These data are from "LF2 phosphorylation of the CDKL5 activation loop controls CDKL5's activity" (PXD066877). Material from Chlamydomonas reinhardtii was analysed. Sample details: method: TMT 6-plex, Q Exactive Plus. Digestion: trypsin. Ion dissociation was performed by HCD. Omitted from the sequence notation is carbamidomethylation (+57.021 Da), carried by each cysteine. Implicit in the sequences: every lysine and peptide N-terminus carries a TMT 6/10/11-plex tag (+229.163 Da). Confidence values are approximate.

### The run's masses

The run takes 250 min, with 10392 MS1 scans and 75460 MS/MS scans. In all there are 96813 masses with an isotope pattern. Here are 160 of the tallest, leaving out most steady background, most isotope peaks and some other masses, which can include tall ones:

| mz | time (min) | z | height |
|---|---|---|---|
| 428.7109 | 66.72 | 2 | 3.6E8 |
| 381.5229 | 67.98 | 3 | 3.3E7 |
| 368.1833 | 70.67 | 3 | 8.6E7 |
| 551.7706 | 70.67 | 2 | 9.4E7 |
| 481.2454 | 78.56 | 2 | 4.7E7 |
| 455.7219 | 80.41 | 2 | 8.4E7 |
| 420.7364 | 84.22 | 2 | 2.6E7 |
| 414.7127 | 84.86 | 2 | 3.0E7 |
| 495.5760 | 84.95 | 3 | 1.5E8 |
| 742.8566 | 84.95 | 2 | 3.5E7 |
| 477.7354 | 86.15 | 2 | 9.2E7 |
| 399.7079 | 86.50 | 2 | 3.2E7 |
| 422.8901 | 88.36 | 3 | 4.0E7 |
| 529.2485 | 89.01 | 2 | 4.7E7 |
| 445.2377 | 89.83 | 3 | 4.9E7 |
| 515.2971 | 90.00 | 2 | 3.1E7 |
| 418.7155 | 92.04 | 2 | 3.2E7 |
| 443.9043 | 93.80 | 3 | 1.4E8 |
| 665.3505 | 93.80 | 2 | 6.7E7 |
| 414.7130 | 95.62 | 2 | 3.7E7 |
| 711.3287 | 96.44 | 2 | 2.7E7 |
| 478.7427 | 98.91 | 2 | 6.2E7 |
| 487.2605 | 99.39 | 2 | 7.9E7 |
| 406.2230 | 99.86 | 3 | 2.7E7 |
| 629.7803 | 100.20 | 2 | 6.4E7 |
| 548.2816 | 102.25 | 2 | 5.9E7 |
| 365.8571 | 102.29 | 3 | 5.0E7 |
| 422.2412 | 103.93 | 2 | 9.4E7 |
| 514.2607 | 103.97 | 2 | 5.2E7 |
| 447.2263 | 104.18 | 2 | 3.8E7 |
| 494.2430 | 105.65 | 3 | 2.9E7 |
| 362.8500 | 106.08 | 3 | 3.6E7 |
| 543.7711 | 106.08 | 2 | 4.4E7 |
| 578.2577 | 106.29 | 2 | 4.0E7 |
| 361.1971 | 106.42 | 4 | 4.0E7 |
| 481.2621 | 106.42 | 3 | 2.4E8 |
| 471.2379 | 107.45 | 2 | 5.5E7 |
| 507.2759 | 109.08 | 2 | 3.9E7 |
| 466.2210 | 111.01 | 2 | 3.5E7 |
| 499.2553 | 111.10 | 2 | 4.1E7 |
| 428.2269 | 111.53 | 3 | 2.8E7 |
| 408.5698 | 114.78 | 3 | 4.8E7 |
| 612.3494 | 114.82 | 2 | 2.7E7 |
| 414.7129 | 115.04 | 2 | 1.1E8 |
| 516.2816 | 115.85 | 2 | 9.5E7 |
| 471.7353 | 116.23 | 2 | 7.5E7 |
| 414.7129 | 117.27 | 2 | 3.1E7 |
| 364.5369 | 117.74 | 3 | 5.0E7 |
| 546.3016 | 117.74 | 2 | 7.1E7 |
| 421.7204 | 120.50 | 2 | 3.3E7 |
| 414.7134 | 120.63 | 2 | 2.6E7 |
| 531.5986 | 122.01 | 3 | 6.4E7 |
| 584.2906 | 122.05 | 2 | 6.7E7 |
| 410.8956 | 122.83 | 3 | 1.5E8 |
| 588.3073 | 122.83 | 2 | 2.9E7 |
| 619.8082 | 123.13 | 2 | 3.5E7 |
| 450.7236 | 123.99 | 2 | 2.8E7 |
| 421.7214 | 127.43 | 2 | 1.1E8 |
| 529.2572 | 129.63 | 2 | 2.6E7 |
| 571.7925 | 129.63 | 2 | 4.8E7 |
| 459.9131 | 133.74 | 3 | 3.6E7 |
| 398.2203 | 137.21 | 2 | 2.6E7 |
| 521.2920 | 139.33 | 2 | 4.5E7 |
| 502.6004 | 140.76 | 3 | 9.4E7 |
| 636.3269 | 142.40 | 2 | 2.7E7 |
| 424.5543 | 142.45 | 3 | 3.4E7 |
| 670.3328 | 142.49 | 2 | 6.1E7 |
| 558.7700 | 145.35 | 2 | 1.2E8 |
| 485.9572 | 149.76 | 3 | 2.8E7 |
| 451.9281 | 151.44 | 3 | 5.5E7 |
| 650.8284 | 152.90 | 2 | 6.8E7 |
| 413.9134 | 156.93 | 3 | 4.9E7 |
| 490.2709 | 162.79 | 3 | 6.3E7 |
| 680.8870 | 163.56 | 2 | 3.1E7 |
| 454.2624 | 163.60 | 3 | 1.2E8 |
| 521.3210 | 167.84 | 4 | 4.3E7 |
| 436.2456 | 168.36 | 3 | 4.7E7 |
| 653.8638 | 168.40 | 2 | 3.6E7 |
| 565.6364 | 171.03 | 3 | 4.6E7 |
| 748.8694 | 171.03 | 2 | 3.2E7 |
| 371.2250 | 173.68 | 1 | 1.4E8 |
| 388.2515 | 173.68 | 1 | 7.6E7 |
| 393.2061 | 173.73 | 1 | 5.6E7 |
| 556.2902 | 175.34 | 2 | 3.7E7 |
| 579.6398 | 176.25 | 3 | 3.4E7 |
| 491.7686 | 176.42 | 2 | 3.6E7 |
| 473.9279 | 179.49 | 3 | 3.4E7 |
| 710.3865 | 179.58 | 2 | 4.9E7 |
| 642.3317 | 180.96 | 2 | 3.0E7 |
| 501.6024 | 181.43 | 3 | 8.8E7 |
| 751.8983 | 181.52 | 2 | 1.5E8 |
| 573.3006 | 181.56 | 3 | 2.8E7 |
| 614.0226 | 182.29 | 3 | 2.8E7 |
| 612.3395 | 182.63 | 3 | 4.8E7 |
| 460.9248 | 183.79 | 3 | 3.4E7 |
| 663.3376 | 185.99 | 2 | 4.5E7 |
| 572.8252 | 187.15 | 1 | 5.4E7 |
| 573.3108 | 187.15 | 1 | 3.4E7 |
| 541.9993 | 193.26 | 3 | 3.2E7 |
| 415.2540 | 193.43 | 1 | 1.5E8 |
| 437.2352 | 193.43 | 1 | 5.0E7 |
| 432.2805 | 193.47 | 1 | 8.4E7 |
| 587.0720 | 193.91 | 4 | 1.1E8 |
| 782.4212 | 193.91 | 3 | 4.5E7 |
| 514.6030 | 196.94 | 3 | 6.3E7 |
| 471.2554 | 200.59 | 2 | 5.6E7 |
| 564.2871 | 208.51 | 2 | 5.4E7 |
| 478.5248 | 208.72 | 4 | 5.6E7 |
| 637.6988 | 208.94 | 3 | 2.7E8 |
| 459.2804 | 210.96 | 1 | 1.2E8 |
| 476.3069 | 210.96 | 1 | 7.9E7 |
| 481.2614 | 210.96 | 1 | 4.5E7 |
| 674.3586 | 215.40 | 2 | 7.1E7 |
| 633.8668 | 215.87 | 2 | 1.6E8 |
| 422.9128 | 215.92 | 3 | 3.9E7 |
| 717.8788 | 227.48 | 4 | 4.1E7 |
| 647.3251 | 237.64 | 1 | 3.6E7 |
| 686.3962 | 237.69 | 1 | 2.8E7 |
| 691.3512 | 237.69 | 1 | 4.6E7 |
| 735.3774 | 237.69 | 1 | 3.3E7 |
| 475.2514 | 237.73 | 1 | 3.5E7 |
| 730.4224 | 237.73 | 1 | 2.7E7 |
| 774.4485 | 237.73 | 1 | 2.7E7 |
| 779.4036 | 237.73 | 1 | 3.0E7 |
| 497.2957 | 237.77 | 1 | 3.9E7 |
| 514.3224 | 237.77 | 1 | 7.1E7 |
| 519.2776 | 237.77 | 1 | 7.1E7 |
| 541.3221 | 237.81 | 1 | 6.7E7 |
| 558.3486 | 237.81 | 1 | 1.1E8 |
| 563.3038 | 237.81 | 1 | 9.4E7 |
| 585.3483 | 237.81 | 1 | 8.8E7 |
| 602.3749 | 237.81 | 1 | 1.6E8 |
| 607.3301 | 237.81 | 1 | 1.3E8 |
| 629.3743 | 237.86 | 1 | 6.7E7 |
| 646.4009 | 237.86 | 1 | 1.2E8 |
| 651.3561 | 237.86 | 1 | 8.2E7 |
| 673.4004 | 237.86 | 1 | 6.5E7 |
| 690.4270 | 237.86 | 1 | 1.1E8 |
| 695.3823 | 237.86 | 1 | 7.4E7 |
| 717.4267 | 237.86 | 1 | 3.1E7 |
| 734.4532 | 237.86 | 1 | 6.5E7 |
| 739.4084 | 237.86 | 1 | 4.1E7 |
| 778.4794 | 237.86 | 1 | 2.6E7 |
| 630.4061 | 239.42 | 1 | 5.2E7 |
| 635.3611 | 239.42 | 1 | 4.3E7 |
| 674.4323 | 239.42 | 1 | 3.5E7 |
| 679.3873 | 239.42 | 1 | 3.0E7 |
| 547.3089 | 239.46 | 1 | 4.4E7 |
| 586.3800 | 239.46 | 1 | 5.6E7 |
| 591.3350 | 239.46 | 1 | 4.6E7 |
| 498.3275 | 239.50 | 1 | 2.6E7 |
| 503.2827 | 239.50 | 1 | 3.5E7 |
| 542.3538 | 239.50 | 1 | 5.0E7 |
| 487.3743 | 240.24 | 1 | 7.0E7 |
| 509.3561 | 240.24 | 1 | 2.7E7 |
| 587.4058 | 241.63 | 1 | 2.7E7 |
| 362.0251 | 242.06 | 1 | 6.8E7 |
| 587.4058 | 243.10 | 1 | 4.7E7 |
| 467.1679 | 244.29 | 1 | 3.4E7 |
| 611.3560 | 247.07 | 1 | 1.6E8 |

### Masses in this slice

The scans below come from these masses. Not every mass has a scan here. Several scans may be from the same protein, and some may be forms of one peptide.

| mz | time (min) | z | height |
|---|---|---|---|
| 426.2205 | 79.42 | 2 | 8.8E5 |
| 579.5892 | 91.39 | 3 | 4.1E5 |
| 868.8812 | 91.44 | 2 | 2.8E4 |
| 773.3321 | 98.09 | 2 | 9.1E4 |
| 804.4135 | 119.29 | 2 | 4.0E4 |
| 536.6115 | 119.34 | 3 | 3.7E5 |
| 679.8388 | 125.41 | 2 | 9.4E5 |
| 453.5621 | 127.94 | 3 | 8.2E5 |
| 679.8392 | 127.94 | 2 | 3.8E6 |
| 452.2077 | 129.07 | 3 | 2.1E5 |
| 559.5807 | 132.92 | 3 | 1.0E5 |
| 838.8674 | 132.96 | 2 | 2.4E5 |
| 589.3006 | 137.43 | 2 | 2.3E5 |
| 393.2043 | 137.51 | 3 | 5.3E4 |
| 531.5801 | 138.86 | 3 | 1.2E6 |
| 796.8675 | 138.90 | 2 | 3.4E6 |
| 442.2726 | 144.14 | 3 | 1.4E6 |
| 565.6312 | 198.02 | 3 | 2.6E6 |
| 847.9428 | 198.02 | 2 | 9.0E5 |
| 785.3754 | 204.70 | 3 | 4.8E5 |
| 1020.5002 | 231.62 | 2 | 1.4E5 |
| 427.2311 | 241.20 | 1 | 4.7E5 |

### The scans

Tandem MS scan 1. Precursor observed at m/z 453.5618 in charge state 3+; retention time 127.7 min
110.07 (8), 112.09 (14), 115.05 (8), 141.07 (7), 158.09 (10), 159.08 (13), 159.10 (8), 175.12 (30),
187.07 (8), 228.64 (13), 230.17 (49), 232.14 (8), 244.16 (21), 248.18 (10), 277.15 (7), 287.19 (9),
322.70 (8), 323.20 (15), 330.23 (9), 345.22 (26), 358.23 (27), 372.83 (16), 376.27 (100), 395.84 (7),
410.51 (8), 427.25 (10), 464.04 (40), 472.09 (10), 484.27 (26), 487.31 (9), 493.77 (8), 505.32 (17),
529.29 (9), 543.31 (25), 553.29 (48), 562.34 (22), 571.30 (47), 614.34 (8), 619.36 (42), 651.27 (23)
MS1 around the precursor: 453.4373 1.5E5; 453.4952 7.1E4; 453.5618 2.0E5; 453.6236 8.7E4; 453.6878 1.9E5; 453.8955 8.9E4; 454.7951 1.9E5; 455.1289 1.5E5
Suggested sequence: GAS(ph)GSAGGEK (98%)
Ions assigned:
y1+	376.27
y2+	505.32
y3+	562.34
y4+	619.36
b1+	287.19
b2+	358.23
y2-H2O+	487.31
y2-H2O++	244.16
b3-H3PO4+	427.25
b4-H3PO4+	484.27
b5-H3PO4+	571.30
b5-H2O+	651.27
a2+	330.23
internal GG	115.05
internal SA-H2O	141.07
internal SA	159.08
internal GE	187.07
whole tag	230.17

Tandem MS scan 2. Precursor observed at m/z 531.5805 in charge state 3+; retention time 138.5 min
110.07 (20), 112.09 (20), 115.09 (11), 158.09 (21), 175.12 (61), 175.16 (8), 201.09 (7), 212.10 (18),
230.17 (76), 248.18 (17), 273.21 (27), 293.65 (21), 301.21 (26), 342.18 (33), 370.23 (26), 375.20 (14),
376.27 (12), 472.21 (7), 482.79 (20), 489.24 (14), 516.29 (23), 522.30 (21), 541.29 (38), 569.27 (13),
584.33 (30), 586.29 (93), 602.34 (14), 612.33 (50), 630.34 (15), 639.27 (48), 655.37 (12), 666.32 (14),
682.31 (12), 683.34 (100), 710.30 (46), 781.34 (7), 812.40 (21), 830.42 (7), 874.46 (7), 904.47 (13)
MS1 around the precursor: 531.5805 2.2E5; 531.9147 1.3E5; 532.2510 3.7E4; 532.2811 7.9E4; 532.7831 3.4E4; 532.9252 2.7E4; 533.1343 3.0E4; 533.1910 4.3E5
Suggested sequence: AS(ph)GGGAAEPPNAER (99%)
Ions assigned:
y1+	175.12
y3+	375.20
y4+	489.24
y5+	586.29
y5++	293.65
y6+	683.34
y6++	342.18
b1+	301.21
b5+	639.27
b6+	710.30
b7+	781.34
y1-NH3+	158.09
y4-NH3+	472.21
y5-NH3+	569.27
y6-NH3+	666.32
b2-H3PO4+	370.23
b5-H3PO4+	541.29
b6-H3PO4+	612.33
a1+	273.21
a6+	682.31
internal AE	201.09
internal PN	212.10
R-NH3 immonium	112.09
whole tag	230.17

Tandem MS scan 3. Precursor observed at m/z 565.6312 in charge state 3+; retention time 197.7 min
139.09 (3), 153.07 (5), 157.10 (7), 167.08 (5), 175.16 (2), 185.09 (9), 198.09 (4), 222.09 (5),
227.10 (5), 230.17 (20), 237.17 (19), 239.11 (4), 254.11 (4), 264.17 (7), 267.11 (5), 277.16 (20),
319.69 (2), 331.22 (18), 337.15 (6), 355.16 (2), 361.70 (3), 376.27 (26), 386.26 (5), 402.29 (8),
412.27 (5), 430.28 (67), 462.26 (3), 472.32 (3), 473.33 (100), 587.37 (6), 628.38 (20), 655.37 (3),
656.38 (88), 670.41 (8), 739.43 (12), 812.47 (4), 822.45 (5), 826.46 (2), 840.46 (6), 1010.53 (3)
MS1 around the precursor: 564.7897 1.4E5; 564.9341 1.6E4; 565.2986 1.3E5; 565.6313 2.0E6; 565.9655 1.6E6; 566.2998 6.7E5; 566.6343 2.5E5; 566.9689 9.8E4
Suggested sequence: TVPEPSST(ph)NPK (80%) / TVPEPSS(ph)TNPK (15%)
The site of the modification is ambiguous.
Ions assigned for the first candidate:
y1+	376.27
y2+	473.33
y2++	237.17
y3+	587.37
b1+	331.22
b2+	430.28
b4+	656.38
b6+	840.46
y4-H3PO4+	670.41
b2-H2O+	412.27
b6-H2O+	822.45
b8-H3PO4+	1010.53
a2+	402.29
a4+	628.38
a6+	812.47
internal PS-CO	157.10
internal PS-H2O	167.08
internal PS	185.09
internal PE	227.10
whole tag	230.17

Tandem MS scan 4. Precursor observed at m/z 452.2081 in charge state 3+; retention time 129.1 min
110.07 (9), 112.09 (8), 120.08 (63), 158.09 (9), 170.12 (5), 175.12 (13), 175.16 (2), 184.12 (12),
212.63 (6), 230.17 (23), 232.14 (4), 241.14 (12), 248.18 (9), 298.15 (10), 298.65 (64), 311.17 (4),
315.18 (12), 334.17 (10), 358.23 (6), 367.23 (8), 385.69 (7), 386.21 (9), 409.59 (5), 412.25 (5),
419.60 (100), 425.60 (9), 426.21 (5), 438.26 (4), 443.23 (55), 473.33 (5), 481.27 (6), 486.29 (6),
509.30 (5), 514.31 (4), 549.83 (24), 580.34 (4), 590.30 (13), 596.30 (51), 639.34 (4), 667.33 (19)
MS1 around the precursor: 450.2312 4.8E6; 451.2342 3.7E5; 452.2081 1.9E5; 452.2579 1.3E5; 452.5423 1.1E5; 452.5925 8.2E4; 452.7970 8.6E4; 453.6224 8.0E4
Suggested sequence: HGGDAFGAAS(ph)R (99%)
Ions assigned:
y1+	175.12
b1+	367.23
b1++	184.12
b2++	212.63
b3+	481.27
b3++	241.14
b4+	596.30
b4++	298.65
b5+	667.33
b5++	334.17
y1-NH3+	158.09
y3-H3PO4+	315.18
y4-H3PO4+	386.21
y5-H3PO4+	443.23
y6-H3PO4+	590.30
a5+	639.34
H immonium	110.07
R-NH3 immonium	112.09
F immonium	120.08
whole tag	230.17

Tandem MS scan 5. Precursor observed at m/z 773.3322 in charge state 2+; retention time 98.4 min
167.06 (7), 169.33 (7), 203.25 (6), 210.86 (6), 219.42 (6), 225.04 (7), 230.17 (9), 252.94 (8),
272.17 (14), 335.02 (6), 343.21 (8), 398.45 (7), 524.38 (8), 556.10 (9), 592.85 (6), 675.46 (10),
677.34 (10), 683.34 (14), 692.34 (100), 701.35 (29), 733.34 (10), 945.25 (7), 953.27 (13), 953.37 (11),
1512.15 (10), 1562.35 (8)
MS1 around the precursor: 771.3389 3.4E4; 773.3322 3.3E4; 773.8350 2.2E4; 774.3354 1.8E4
Suggested sequence: no peptide assigned

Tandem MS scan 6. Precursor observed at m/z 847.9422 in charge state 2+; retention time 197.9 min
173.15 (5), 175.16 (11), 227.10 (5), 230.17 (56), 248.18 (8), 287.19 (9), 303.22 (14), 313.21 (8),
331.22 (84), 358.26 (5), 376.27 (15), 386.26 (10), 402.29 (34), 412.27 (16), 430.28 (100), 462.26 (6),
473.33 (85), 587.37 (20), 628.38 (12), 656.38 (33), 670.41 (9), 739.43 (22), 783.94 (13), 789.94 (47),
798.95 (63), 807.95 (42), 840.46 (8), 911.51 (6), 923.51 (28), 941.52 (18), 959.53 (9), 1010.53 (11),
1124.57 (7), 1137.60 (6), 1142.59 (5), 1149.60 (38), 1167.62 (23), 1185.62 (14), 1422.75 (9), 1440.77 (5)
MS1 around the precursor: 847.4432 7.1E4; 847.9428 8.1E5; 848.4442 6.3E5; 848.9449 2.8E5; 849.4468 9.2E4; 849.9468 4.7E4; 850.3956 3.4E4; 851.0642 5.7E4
Suggested sequence: TVPEPSST(ph)NPK (85%) / TVPEPSS(ph)TNPK (15%)
The site of the modification is ambiguous.
Ions assigned for the first candidate:
y1+	376.27
y2+	473.33
y3+	587.37
b1+	331.22
b2+	430.28
b4+	656.38
b6+	840.46
y1-H2O+	358.26
y4-H3PO4+	670.41
y7-H3PO4+	941.52
y9-H3PO4+	1167.62
b2-H2O+	412.27
b8-H3PO4+	1010.53
b9-H3PO4+	1124.57
a1+	303.22
a2+	402.29
a4+	628.38
precursor-H3PO4++	798.95
internal PE	227.10
whole tag	230.17

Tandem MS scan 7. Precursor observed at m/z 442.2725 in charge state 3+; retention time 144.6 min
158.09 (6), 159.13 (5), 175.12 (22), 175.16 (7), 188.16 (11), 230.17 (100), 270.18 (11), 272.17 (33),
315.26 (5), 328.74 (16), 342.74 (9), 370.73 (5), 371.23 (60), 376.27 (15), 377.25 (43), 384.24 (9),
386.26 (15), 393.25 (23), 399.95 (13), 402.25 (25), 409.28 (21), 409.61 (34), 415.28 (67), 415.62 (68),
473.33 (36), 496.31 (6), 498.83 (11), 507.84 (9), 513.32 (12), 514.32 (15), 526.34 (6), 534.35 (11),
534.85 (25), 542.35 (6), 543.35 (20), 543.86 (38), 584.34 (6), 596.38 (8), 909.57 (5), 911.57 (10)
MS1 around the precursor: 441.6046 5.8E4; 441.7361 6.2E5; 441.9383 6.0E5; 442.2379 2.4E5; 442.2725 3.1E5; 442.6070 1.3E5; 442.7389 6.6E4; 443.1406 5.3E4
Suggested sequence: LAGARAAAAAPR (50%)
Ions assigned:
y1+	175.12
y2+	272.17
b4+	542.35
b8+	911.57
y1-NH3+	158.09
a1+	315.26
whole tag	230.17

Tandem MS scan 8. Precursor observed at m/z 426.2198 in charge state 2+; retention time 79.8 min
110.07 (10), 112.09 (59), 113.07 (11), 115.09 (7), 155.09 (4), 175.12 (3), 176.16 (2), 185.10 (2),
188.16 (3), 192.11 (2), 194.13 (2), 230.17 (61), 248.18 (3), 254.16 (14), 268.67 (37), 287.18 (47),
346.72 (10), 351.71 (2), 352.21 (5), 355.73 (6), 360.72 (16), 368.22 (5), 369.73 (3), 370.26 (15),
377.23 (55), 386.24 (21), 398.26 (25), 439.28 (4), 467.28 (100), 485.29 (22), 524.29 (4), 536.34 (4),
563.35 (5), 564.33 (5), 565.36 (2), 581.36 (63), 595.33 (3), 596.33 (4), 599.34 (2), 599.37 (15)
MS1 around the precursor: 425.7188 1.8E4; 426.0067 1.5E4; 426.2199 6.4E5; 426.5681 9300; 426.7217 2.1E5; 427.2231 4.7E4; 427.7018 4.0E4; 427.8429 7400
Suggested sequence: none found

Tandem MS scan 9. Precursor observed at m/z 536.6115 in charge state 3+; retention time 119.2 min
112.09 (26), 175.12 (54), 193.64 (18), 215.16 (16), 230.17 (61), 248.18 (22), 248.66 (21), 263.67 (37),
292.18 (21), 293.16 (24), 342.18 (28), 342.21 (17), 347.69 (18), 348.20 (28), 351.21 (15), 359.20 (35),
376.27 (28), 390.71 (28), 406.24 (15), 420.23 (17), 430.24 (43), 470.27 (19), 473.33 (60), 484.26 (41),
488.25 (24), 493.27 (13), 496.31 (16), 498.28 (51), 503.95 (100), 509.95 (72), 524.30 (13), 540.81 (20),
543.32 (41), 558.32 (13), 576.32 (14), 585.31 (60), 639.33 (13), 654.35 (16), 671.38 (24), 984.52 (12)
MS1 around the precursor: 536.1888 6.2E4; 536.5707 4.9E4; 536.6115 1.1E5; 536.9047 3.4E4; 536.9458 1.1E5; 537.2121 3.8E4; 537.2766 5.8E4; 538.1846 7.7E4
Suggested sequence: RAS(ph)GQQQLAPSR (99%)
Ions assigned:
y1+	175.12
y3+	359.20
y4+	430.24
y5+	543.32
y6+	671.38
y9+	984.52
b1++	193.64
y3-NH3+	342.18
y6-NH3+	654.35
b3-H3PO4++	263.67
b4-H3PO4++	292.18
b6-H3PO4++	420.23
b7-H3PO4++	484.26
b8-H3PO4++	540.81
b9-H3PO4++	576.32
precursor-H3PO4+++	503.95
R-NH3 immonium	112.09
whole tag	230.17

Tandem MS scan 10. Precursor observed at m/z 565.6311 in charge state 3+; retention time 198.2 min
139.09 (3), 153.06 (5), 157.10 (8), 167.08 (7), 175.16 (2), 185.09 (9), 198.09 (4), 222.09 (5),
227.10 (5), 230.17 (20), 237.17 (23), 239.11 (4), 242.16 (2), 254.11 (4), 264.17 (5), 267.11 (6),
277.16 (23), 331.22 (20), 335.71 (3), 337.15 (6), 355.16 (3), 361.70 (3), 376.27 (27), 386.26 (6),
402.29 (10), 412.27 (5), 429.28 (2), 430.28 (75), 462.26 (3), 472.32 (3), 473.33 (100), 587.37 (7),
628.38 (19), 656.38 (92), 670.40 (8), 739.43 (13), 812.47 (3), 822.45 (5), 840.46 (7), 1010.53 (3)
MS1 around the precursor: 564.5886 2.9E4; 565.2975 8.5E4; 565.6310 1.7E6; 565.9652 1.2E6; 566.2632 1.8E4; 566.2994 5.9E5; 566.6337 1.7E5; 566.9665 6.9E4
Same neutral mass as scan 6, at another charge and at about the same time. Recurring here: that scan's b1+, b2+, b4+, b6+, y1+, y2+ and y3+.
Suggested sequence: TVPEPSST(ph)NPK (90%) / TVPEPSS(ph)TNPK (5%)
The site of the modification is ambiguous.
Ions assigned for the first candidate:
y1+	376.27
y2+	473.33
y2++	237.17
y3+	587.37
b1+	331.22
b2+	430.28
b4+	656.38
b6+	840.46
y4-H3PO4+	670.40
y4-H3PO4++	335.71
b2-H2O+	412.27
b6-H2O+	822.45
b8-H3PO4+	1010.53
a2+	402.29
a4+	628.38
a6+	812.47
internal PS-CO	157.10
internal PS-H2O	167.08
internal PS	185.09
internal PE	227.10
whole tag	230.17

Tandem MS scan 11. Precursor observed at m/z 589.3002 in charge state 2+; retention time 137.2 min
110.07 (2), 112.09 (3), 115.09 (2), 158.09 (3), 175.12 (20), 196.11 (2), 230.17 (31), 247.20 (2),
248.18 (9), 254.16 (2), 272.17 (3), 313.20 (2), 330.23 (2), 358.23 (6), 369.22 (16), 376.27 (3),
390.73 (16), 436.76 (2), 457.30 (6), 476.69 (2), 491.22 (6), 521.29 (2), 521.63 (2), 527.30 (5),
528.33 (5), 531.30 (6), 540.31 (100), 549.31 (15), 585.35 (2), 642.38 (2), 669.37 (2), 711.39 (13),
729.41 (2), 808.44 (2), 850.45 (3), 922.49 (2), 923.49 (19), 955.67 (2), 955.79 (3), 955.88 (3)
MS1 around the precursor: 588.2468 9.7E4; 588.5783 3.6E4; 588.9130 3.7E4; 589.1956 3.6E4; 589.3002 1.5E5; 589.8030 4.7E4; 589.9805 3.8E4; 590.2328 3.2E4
Suggested sequence: GAVAGGS(ph)PPR (99%)
Ions assigned:
y1+	175.12
y2+	272.17
y3+	369.22
b2+	358.23
b3+	457.30
b4+	528.33
b5+	585.35
b6+	642.38
y1-NH3+	158.09
y2-H2O+	254.16
b7-H3PO4+	711.39
b8-H3PO4+	808.44
a2+	330.23
precursor-H3PO4++	540.31
R-NH3 immonium	112.09
whole tag	230.17

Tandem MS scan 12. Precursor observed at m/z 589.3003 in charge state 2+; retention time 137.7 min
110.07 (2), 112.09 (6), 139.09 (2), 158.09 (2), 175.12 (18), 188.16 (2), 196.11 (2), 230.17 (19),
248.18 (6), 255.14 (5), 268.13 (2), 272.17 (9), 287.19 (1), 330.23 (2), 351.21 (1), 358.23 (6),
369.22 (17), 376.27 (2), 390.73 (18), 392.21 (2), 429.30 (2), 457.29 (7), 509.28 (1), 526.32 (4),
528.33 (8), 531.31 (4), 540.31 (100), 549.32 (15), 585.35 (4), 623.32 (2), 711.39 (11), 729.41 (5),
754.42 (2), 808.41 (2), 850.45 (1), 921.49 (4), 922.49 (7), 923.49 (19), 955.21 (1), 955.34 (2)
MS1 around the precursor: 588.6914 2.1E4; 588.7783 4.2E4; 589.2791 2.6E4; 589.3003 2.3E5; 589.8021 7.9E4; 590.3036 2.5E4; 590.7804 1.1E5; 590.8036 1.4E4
The same precursor as scan 11. Recurring here: scan 11's b2+, b3+, b4+, b5+, y1+, y2+ and y3+.
Suggested sequence: GAVAGGS(ph)PPR (99%)
Ions assigned:
y1+	175.12
y2+	272.17
y3+	369.22
b1+	287.19
b2+	358.23
b3+	457.29
b4+	528.33
b5+	585.35
y1-NH3+	158.09
y2-NH3+	255.14
y3-H2O+	351.21
y7-H3PO4+	623.32
b7-H3PO4+	711.39
a2+	330.23
a3+	429.30
precursor-H3PO4++	540.31
R-NH3 immonium	112.09
whole tag	230.17

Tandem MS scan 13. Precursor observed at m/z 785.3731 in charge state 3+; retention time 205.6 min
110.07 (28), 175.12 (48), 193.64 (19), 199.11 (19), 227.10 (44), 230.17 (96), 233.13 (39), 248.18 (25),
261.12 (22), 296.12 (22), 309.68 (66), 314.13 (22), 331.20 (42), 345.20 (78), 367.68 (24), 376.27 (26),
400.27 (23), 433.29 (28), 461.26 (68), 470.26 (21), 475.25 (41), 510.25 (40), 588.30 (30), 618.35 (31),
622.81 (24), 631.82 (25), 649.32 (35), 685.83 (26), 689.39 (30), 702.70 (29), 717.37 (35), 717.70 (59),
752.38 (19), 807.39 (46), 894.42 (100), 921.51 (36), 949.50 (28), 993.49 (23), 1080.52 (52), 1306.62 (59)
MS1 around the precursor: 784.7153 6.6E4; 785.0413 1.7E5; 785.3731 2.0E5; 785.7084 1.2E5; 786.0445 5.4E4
Suggested sequence: RYS(ph)APYPESVSGTSAGASTR as its M+1 isotope (98%)
Ions assigned:
y1+	175.12
y7+	649.32
y9+	807.39
y10+	894.42
y11+	993.49
y12+	1080.52
y14+	1306.62
b1++	193.64
b3-H3PO4+	618.35
b3-H3PO4++	309.68
b4-H3PO4+	689.39
b4-H3PO4++	345.20
b6-H3PO4+	949.50
b6-H3PO4++	475.25
b8-H3PO4++	588.30
b9-H3PO4++	631.82
precursor-H3PO4+++	752.38
internal PE-CO	199.11
internal PE	227.10
internal PES-H2O	296.12
internal PES	314.13
whole tag	230.17

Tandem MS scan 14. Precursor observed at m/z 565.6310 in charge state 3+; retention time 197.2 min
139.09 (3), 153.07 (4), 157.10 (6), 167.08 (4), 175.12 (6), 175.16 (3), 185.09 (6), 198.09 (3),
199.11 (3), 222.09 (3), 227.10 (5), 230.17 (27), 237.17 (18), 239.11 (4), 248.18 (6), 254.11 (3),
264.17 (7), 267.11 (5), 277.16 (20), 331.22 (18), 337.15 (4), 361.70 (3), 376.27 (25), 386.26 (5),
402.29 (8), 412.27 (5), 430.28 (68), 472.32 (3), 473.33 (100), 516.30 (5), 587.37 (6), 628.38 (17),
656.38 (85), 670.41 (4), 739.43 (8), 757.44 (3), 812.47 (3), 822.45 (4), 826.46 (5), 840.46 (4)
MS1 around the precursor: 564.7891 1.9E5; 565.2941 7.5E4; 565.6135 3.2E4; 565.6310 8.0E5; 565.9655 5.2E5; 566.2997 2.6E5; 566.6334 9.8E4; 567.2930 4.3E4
The same precursor as scan 10. Shared peaks include that scan's b1+, b2+, b4+, b6+, y1+, y2+, y2++ and y3+.
Suggested sequence: TVPEPSST(ph)NPK (65%) / TVPEPSS(ph)TNPK (30%)
The site of the modification is ambiguous.
Ions assigned for the first candidate:
y1+	376.27
y2+	473.33
y2++	237.17
y3+	587.37
b1+	331.22
b2+	430.28
b4+	656.38
b6+	840.46
y4-H3PO4+	670.41
y5-H3PO4+	757.44
b2-H2O+	412.27
b6-H2O+	822.45
a2+	402.29
a4+	628.38
a6+	812.47
internal PS-CO	157.10
internal PS-H2O	167.08
internal PS	185.09
internal PE-CO	199.11
internal PE	227.10
whole tag	230.17

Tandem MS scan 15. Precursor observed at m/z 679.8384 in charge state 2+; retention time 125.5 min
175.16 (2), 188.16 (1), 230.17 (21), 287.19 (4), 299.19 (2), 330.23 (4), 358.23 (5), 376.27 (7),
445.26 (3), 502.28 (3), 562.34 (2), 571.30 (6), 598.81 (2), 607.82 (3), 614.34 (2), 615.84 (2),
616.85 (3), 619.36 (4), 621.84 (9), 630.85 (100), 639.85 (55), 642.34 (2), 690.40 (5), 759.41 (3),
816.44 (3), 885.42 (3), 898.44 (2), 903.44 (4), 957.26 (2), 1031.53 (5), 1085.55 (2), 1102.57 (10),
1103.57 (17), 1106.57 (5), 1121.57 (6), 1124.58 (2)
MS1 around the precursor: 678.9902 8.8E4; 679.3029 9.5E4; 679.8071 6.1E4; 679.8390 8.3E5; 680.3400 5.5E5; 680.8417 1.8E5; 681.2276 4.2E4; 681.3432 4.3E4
The same neutral mass as scan 1, at another charge, but 2 min earlier. A modification may sit on another residue here, which would move the fragments between the two sites. Shared peaks include scan 1's b1+, b2+, y1+, y3+ and y4+.
Suggested sequence: GASGS(ph)AGGEK (99%)
Ions assigned:
y1+	376.27
y3+	562.34
y4+	619.36
y5+	690.40
b1+	287.19
b2+	358.23
b3+	445.26
b4+	502.28
y6-H3PO4+	759.41
y7-H3PO4+	816.44
b5-H3PO4+	571.30
b6-H3PO4+	642.34
b9-H3PO4+	885.42
a2+	330.23
precursor-H3PO4++	630.85
whole tag	230.17

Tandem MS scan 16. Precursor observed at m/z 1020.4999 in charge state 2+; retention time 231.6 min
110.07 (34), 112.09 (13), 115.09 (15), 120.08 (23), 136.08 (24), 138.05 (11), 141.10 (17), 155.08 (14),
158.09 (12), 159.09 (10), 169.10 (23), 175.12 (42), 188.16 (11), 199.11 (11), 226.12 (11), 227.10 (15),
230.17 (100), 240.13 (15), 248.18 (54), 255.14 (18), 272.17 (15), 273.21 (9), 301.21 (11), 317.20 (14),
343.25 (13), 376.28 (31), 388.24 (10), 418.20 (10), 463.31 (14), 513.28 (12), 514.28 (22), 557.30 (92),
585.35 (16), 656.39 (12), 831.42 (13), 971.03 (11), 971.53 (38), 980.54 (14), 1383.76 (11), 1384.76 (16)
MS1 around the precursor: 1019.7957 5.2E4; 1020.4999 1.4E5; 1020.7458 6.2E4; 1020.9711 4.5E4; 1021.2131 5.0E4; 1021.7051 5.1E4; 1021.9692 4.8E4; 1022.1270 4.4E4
Suggested sequence: AAAAAAT(ph)DASVSSPVGTQR (60%) / AAAAAATDAS(ph)VSSPVGTQR (15%)
The site of the modification is ambiguous.
Ions assigned for the first candidate:
y1+	175.12
b1+	301.21
b5+	585.35
b6+	656.39
y1-NH3+	158.09
a1+	273.21
R-NH3 immonium	112.09
whole tag	230.17

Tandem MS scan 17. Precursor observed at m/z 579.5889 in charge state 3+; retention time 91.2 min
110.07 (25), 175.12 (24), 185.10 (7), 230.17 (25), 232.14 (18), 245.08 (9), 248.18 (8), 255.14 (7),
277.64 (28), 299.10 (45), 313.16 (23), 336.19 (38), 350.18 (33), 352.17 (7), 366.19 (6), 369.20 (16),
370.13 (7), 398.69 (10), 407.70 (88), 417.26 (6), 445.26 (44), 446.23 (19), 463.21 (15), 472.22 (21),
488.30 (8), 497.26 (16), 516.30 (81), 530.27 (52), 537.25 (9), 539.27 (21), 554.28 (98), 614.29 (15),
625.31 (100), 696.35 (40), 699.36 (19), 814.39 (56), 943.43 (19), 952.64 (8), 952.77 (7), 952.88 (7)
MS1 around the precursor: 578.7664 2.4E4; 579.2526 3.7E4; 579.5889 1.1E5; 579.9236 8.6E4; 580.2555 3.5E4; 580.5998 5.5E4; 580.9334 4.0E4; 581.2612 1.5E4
Suggested sequence: GSAAGS(ph)GDEAAGGAHGR (99%)
Ions assigned:
y1+	175.12
y2+	232.14
y3+	369.20
y3++	185.10
y5+	497.26
y6+	554.28
y6++	277.64
y7+	625.31
y7++	313.16
y8+	696.35
b3+	445.26
b4+	516.30
y3-NH3+	352.17
y6-NH3+	537.25
b7-H3PO4+	699.36
b8-H3PO4+	814.39
b9-H3PO4+	943.43
a3+	417.26
a4+	488.30
internal DE	245.08
H immonium	110.07
whole tag	230.17

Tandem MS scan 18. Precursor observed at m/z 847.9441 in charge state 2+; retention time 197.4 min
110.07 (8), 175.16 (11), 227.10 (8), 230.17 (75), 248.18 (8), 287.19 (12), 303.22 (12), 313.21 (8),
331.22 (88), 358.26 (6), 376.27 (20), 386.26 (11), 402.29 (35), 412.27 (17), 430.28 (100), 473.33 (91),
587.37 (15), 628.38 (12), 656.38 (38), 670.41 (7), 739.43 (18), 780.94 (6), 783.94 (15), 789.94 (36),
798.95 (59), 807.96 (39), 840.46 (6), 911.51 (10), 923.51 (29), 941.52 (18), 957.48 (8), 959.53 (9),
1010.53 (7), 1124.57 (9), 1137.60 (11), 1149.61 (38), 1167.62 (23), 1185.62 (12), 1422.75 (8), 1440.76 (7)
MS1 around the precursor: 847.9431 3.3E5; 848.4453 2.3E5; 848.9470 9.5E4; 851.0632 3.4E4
Same neutral mass as scan 10, at another charge. Shared peaks include scan 10's b1+, b2+, b4+, b6+, y1+, y2+ and y3+.
Suggested sequence: TVPEPSST(ph)NPK (80%) / TVPEPSS(ph)TNPK (15%)
The site of the modification is ambiguous.
Ions assigned for the first candidate:
y1+	376.27
y2+	473.33
y3+	587.37
b1+	331.22
b2+	430.28
b4+	656.38
b6+	840.46
y1-H2O+	358.26
y4-H3PO4+	670.41
y7-H3PO4+	941.52
y9-H3PO4+	1167.62
b2-H2O+	412.27
b8-H3PO4+	1010.53
b9-H3PO4+	1124.57
a1+	303.22
a2+	402.29
a4+	628.38
precursor-H3PO4++	798.95
internal PE	227.10
whole tag	230.17

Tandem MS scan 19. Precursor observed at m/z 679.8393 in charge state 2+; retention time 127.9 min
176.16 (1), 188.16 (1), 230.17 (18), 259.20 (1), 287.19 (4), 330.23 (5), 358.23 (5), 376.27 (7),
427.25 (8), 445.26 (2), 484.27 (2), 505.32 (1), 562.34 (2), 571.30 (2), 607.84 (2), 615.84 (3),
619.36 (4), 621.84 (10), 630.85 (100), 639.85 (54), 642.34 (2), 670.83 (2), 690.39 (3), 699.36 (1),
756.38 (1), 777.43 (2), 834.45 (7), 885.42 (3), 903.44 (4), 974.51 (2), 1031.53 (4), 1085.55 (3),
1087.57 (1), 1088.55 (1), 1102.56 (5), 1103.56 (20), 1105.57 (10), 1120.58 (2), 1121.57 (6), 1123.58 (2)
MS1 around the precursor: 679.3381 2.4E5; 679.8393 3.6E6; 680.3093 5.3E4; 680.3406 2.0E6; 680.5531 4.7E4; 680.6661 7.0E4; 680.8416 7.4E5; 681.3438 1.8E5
Same neutral mass as scan 1, at another charge and at about the same time. Recurring here: scan 1's b1+, b2+, y1+, y2+, y3+ and y4+.
Suggested sequence: GAS(ph)GSAGGEK (98%)
Ions assigned:
y1+	376.27
y2+	505.32
y3+	562.34
y4+	619.36
y5+	690.39
y6+	777.43
y7+	834.45
b1+	287.19
b2+	358.23
y9-H3PO4+	974.51
b3-H3PO4+	427.25
b4-H3PO4+	484.27
b5-H3PO4+	571.30
b6-H3PO4+	642.34
b7-H3PO4+	699.36
b8-H3PO4+	756.38
b9-H3PO4+	885.42
a1+	259.20
a2+	330.23
precursor-H3PO4++	630.85
precursor-H2O++	670.83
whole tag	230.17

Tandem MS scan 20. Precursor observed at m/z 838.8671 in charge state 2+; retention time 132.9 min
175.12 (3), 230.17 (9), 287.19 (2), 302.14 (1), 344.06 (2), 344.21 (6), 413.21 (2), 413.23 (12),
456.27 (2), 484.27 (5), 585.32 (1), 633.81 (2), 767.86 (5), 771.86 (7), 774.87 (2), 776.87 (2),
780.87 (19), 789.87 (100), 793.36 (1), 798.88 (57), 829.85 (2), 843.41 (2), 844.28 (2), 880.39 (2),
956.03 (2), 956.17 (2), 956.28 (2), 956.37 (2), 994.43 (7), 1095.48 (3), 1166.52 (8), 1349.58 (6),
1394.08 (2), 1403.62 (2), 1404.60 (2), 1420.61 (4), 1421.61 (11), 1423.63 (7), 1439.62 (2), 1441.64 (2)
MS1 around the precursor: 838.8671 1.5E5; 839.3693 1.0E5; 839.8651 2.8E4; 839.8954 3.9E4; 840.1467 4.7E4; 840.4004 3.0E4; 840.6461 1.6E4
Suggested sequence: GGS(ph)ATGGSGAGTGMGSR (99%)
Ions assigned:
y1+	175.12
y9+	793.36
y10+	880.39
y12+	994.43
y13+	1095.48
y14+	1166.52
b1+	287.19
b2+	344.21
y3-NH3+	302.14
b3-H3PO4+	413.23
b4-H3PO4+	484.27
b5-H3PO4+	585.32
b9-H3PO4+	843.41
precursor-H3PO4++	789.87
precursor-H2O++	829.85
whole tag	230.17

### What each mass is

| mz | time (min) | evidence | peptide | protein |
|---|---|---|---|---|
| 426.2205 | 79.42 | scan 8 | unknown | - |
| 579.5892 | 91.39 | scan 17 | GSAAGS(ph)GDEAAGGAHGR | Uncharacterized protein (A0A2K3D7Y4) |
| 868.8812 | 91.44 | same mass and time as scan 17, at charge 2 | GSAAGS(ph)GDEAAGGAHGR | Uncharacterized protein (A0A2K3D7Y4) |
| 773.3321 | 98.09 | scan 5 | unknown | - |
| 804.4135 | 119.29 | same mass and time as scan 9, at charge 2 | RAS(ph)GQQQLAPSR | PAS domain-containing protein (A0A2K3DIY3) |
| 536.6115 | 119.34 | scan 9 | RAS(ph)GQQQLAPSR | PAS domain-containing protein (A0A2K3DIY3) |
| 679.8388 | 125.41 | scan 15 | GASGS(ph)AGGEK | Uncharacterized protein (A0A2K3DRS7) |
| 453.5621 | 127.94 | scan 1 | GAS(ph)GSAGGEK | Uncharacterized protein (A0A2K3DRS7) |
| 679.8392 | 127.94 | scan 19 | GAS(ph)GSAGGEK | Uncharacterized protein (A0A2K3DRS7) |
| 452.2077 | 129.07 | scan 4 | HGGDAFGAAS(ph)R | PAS domain-containing protein (A0A2K3DIY3) |
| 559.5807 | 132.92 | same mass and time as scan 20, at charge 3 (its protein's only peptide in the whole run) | GGS(ph)ATGGSGAGTGMGSR | protein-tyrosine-phosphatase (A0A2K3E2J4) (rests on one peptide) |
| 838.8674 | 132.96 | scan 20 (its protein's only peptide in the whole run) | GGS(ph)ATGGSGAGTGMGSR | protein-tyrosine-phosphatase (A0A2K3E2J4) (rests on one peptide) |
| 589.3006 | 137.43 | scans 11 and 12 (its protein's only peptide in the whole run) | GAVAGGS(ph)PPR | Uncharacterized protein (A0A2K3DH01) (rests on one peptide) |
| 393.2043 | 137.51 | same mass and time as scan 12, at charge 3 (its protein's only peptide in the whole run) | GAVAGGS(ph)PPR | Uncharacterized protein (A0A2K3DH01) (rests on one peptide) |
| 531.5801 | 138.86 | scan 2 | AS(ph)GGGAAEPPNAER | Uncharacterized protein (A0A2K3DRS7) |
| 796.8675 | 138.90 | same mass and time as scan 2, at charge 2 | AS(ph)GGGAAEPPNAER | Uncharacterized protein (A0A2K3DRS7) |
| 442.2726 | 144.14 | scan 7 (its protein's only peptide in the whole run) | LAGARAAAAAPR (uncertain) | Apple domain-containing protein (A0A2K3D2L0), if the peptide is right (rests on one peptide) |
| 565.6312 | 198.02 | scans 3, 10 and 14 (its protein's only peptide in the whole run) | TVPEPSST(ph)NPK (site uncertain) | Cilia- and flagella-associated protein 52 (A0A2K3D260) (rests on one peptide) |
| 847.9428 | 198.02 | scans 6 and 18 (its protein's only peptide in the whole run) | TVPEPSST(ph)NPK (site uncertain) | Cilia- and flagella-associated protein 52 (A0A2K3D260) (rests on one peptide) |
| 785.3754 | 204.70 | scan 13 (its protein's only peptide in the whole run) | RYS(ph)APYPESVSGTSAGASTR as its M+1 isotope | Uncharacterized protein (A0A2K3DH01) (rests on one peptide) |
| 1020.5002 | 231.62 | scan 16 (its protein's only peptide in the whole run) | AAAAAAT(ph)DASVSSPVGTQR (uncertain) | Uncharacterized protein (A0A2K3DIS3), if the peptide is right (rests on one peptide) |
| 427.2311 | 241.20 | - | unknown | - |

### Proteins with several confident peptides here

- Scans 1, 2, 15 and 19: 2 peptides of Uncharacterized protein (CHLRE_06g310400v5, A0A2K3DRS7). These scans cover residues 87-110 of its 750 residues.
- Scans 4 and 9: 2 peptides of PAS domain-containing protein (CHLRE_07g319650v5, A0A2K3DIY3). These scans cover residues 1420-1431 and 1471-1481 of its 2333 residues.
- Scans 11, 12 and 13: 2 peptides of Uncharacterized protein (CHLRE_08g366600v5, A0A2K3DH01). These scans cover residues 480-489 and 854-873 of its 1399 residues.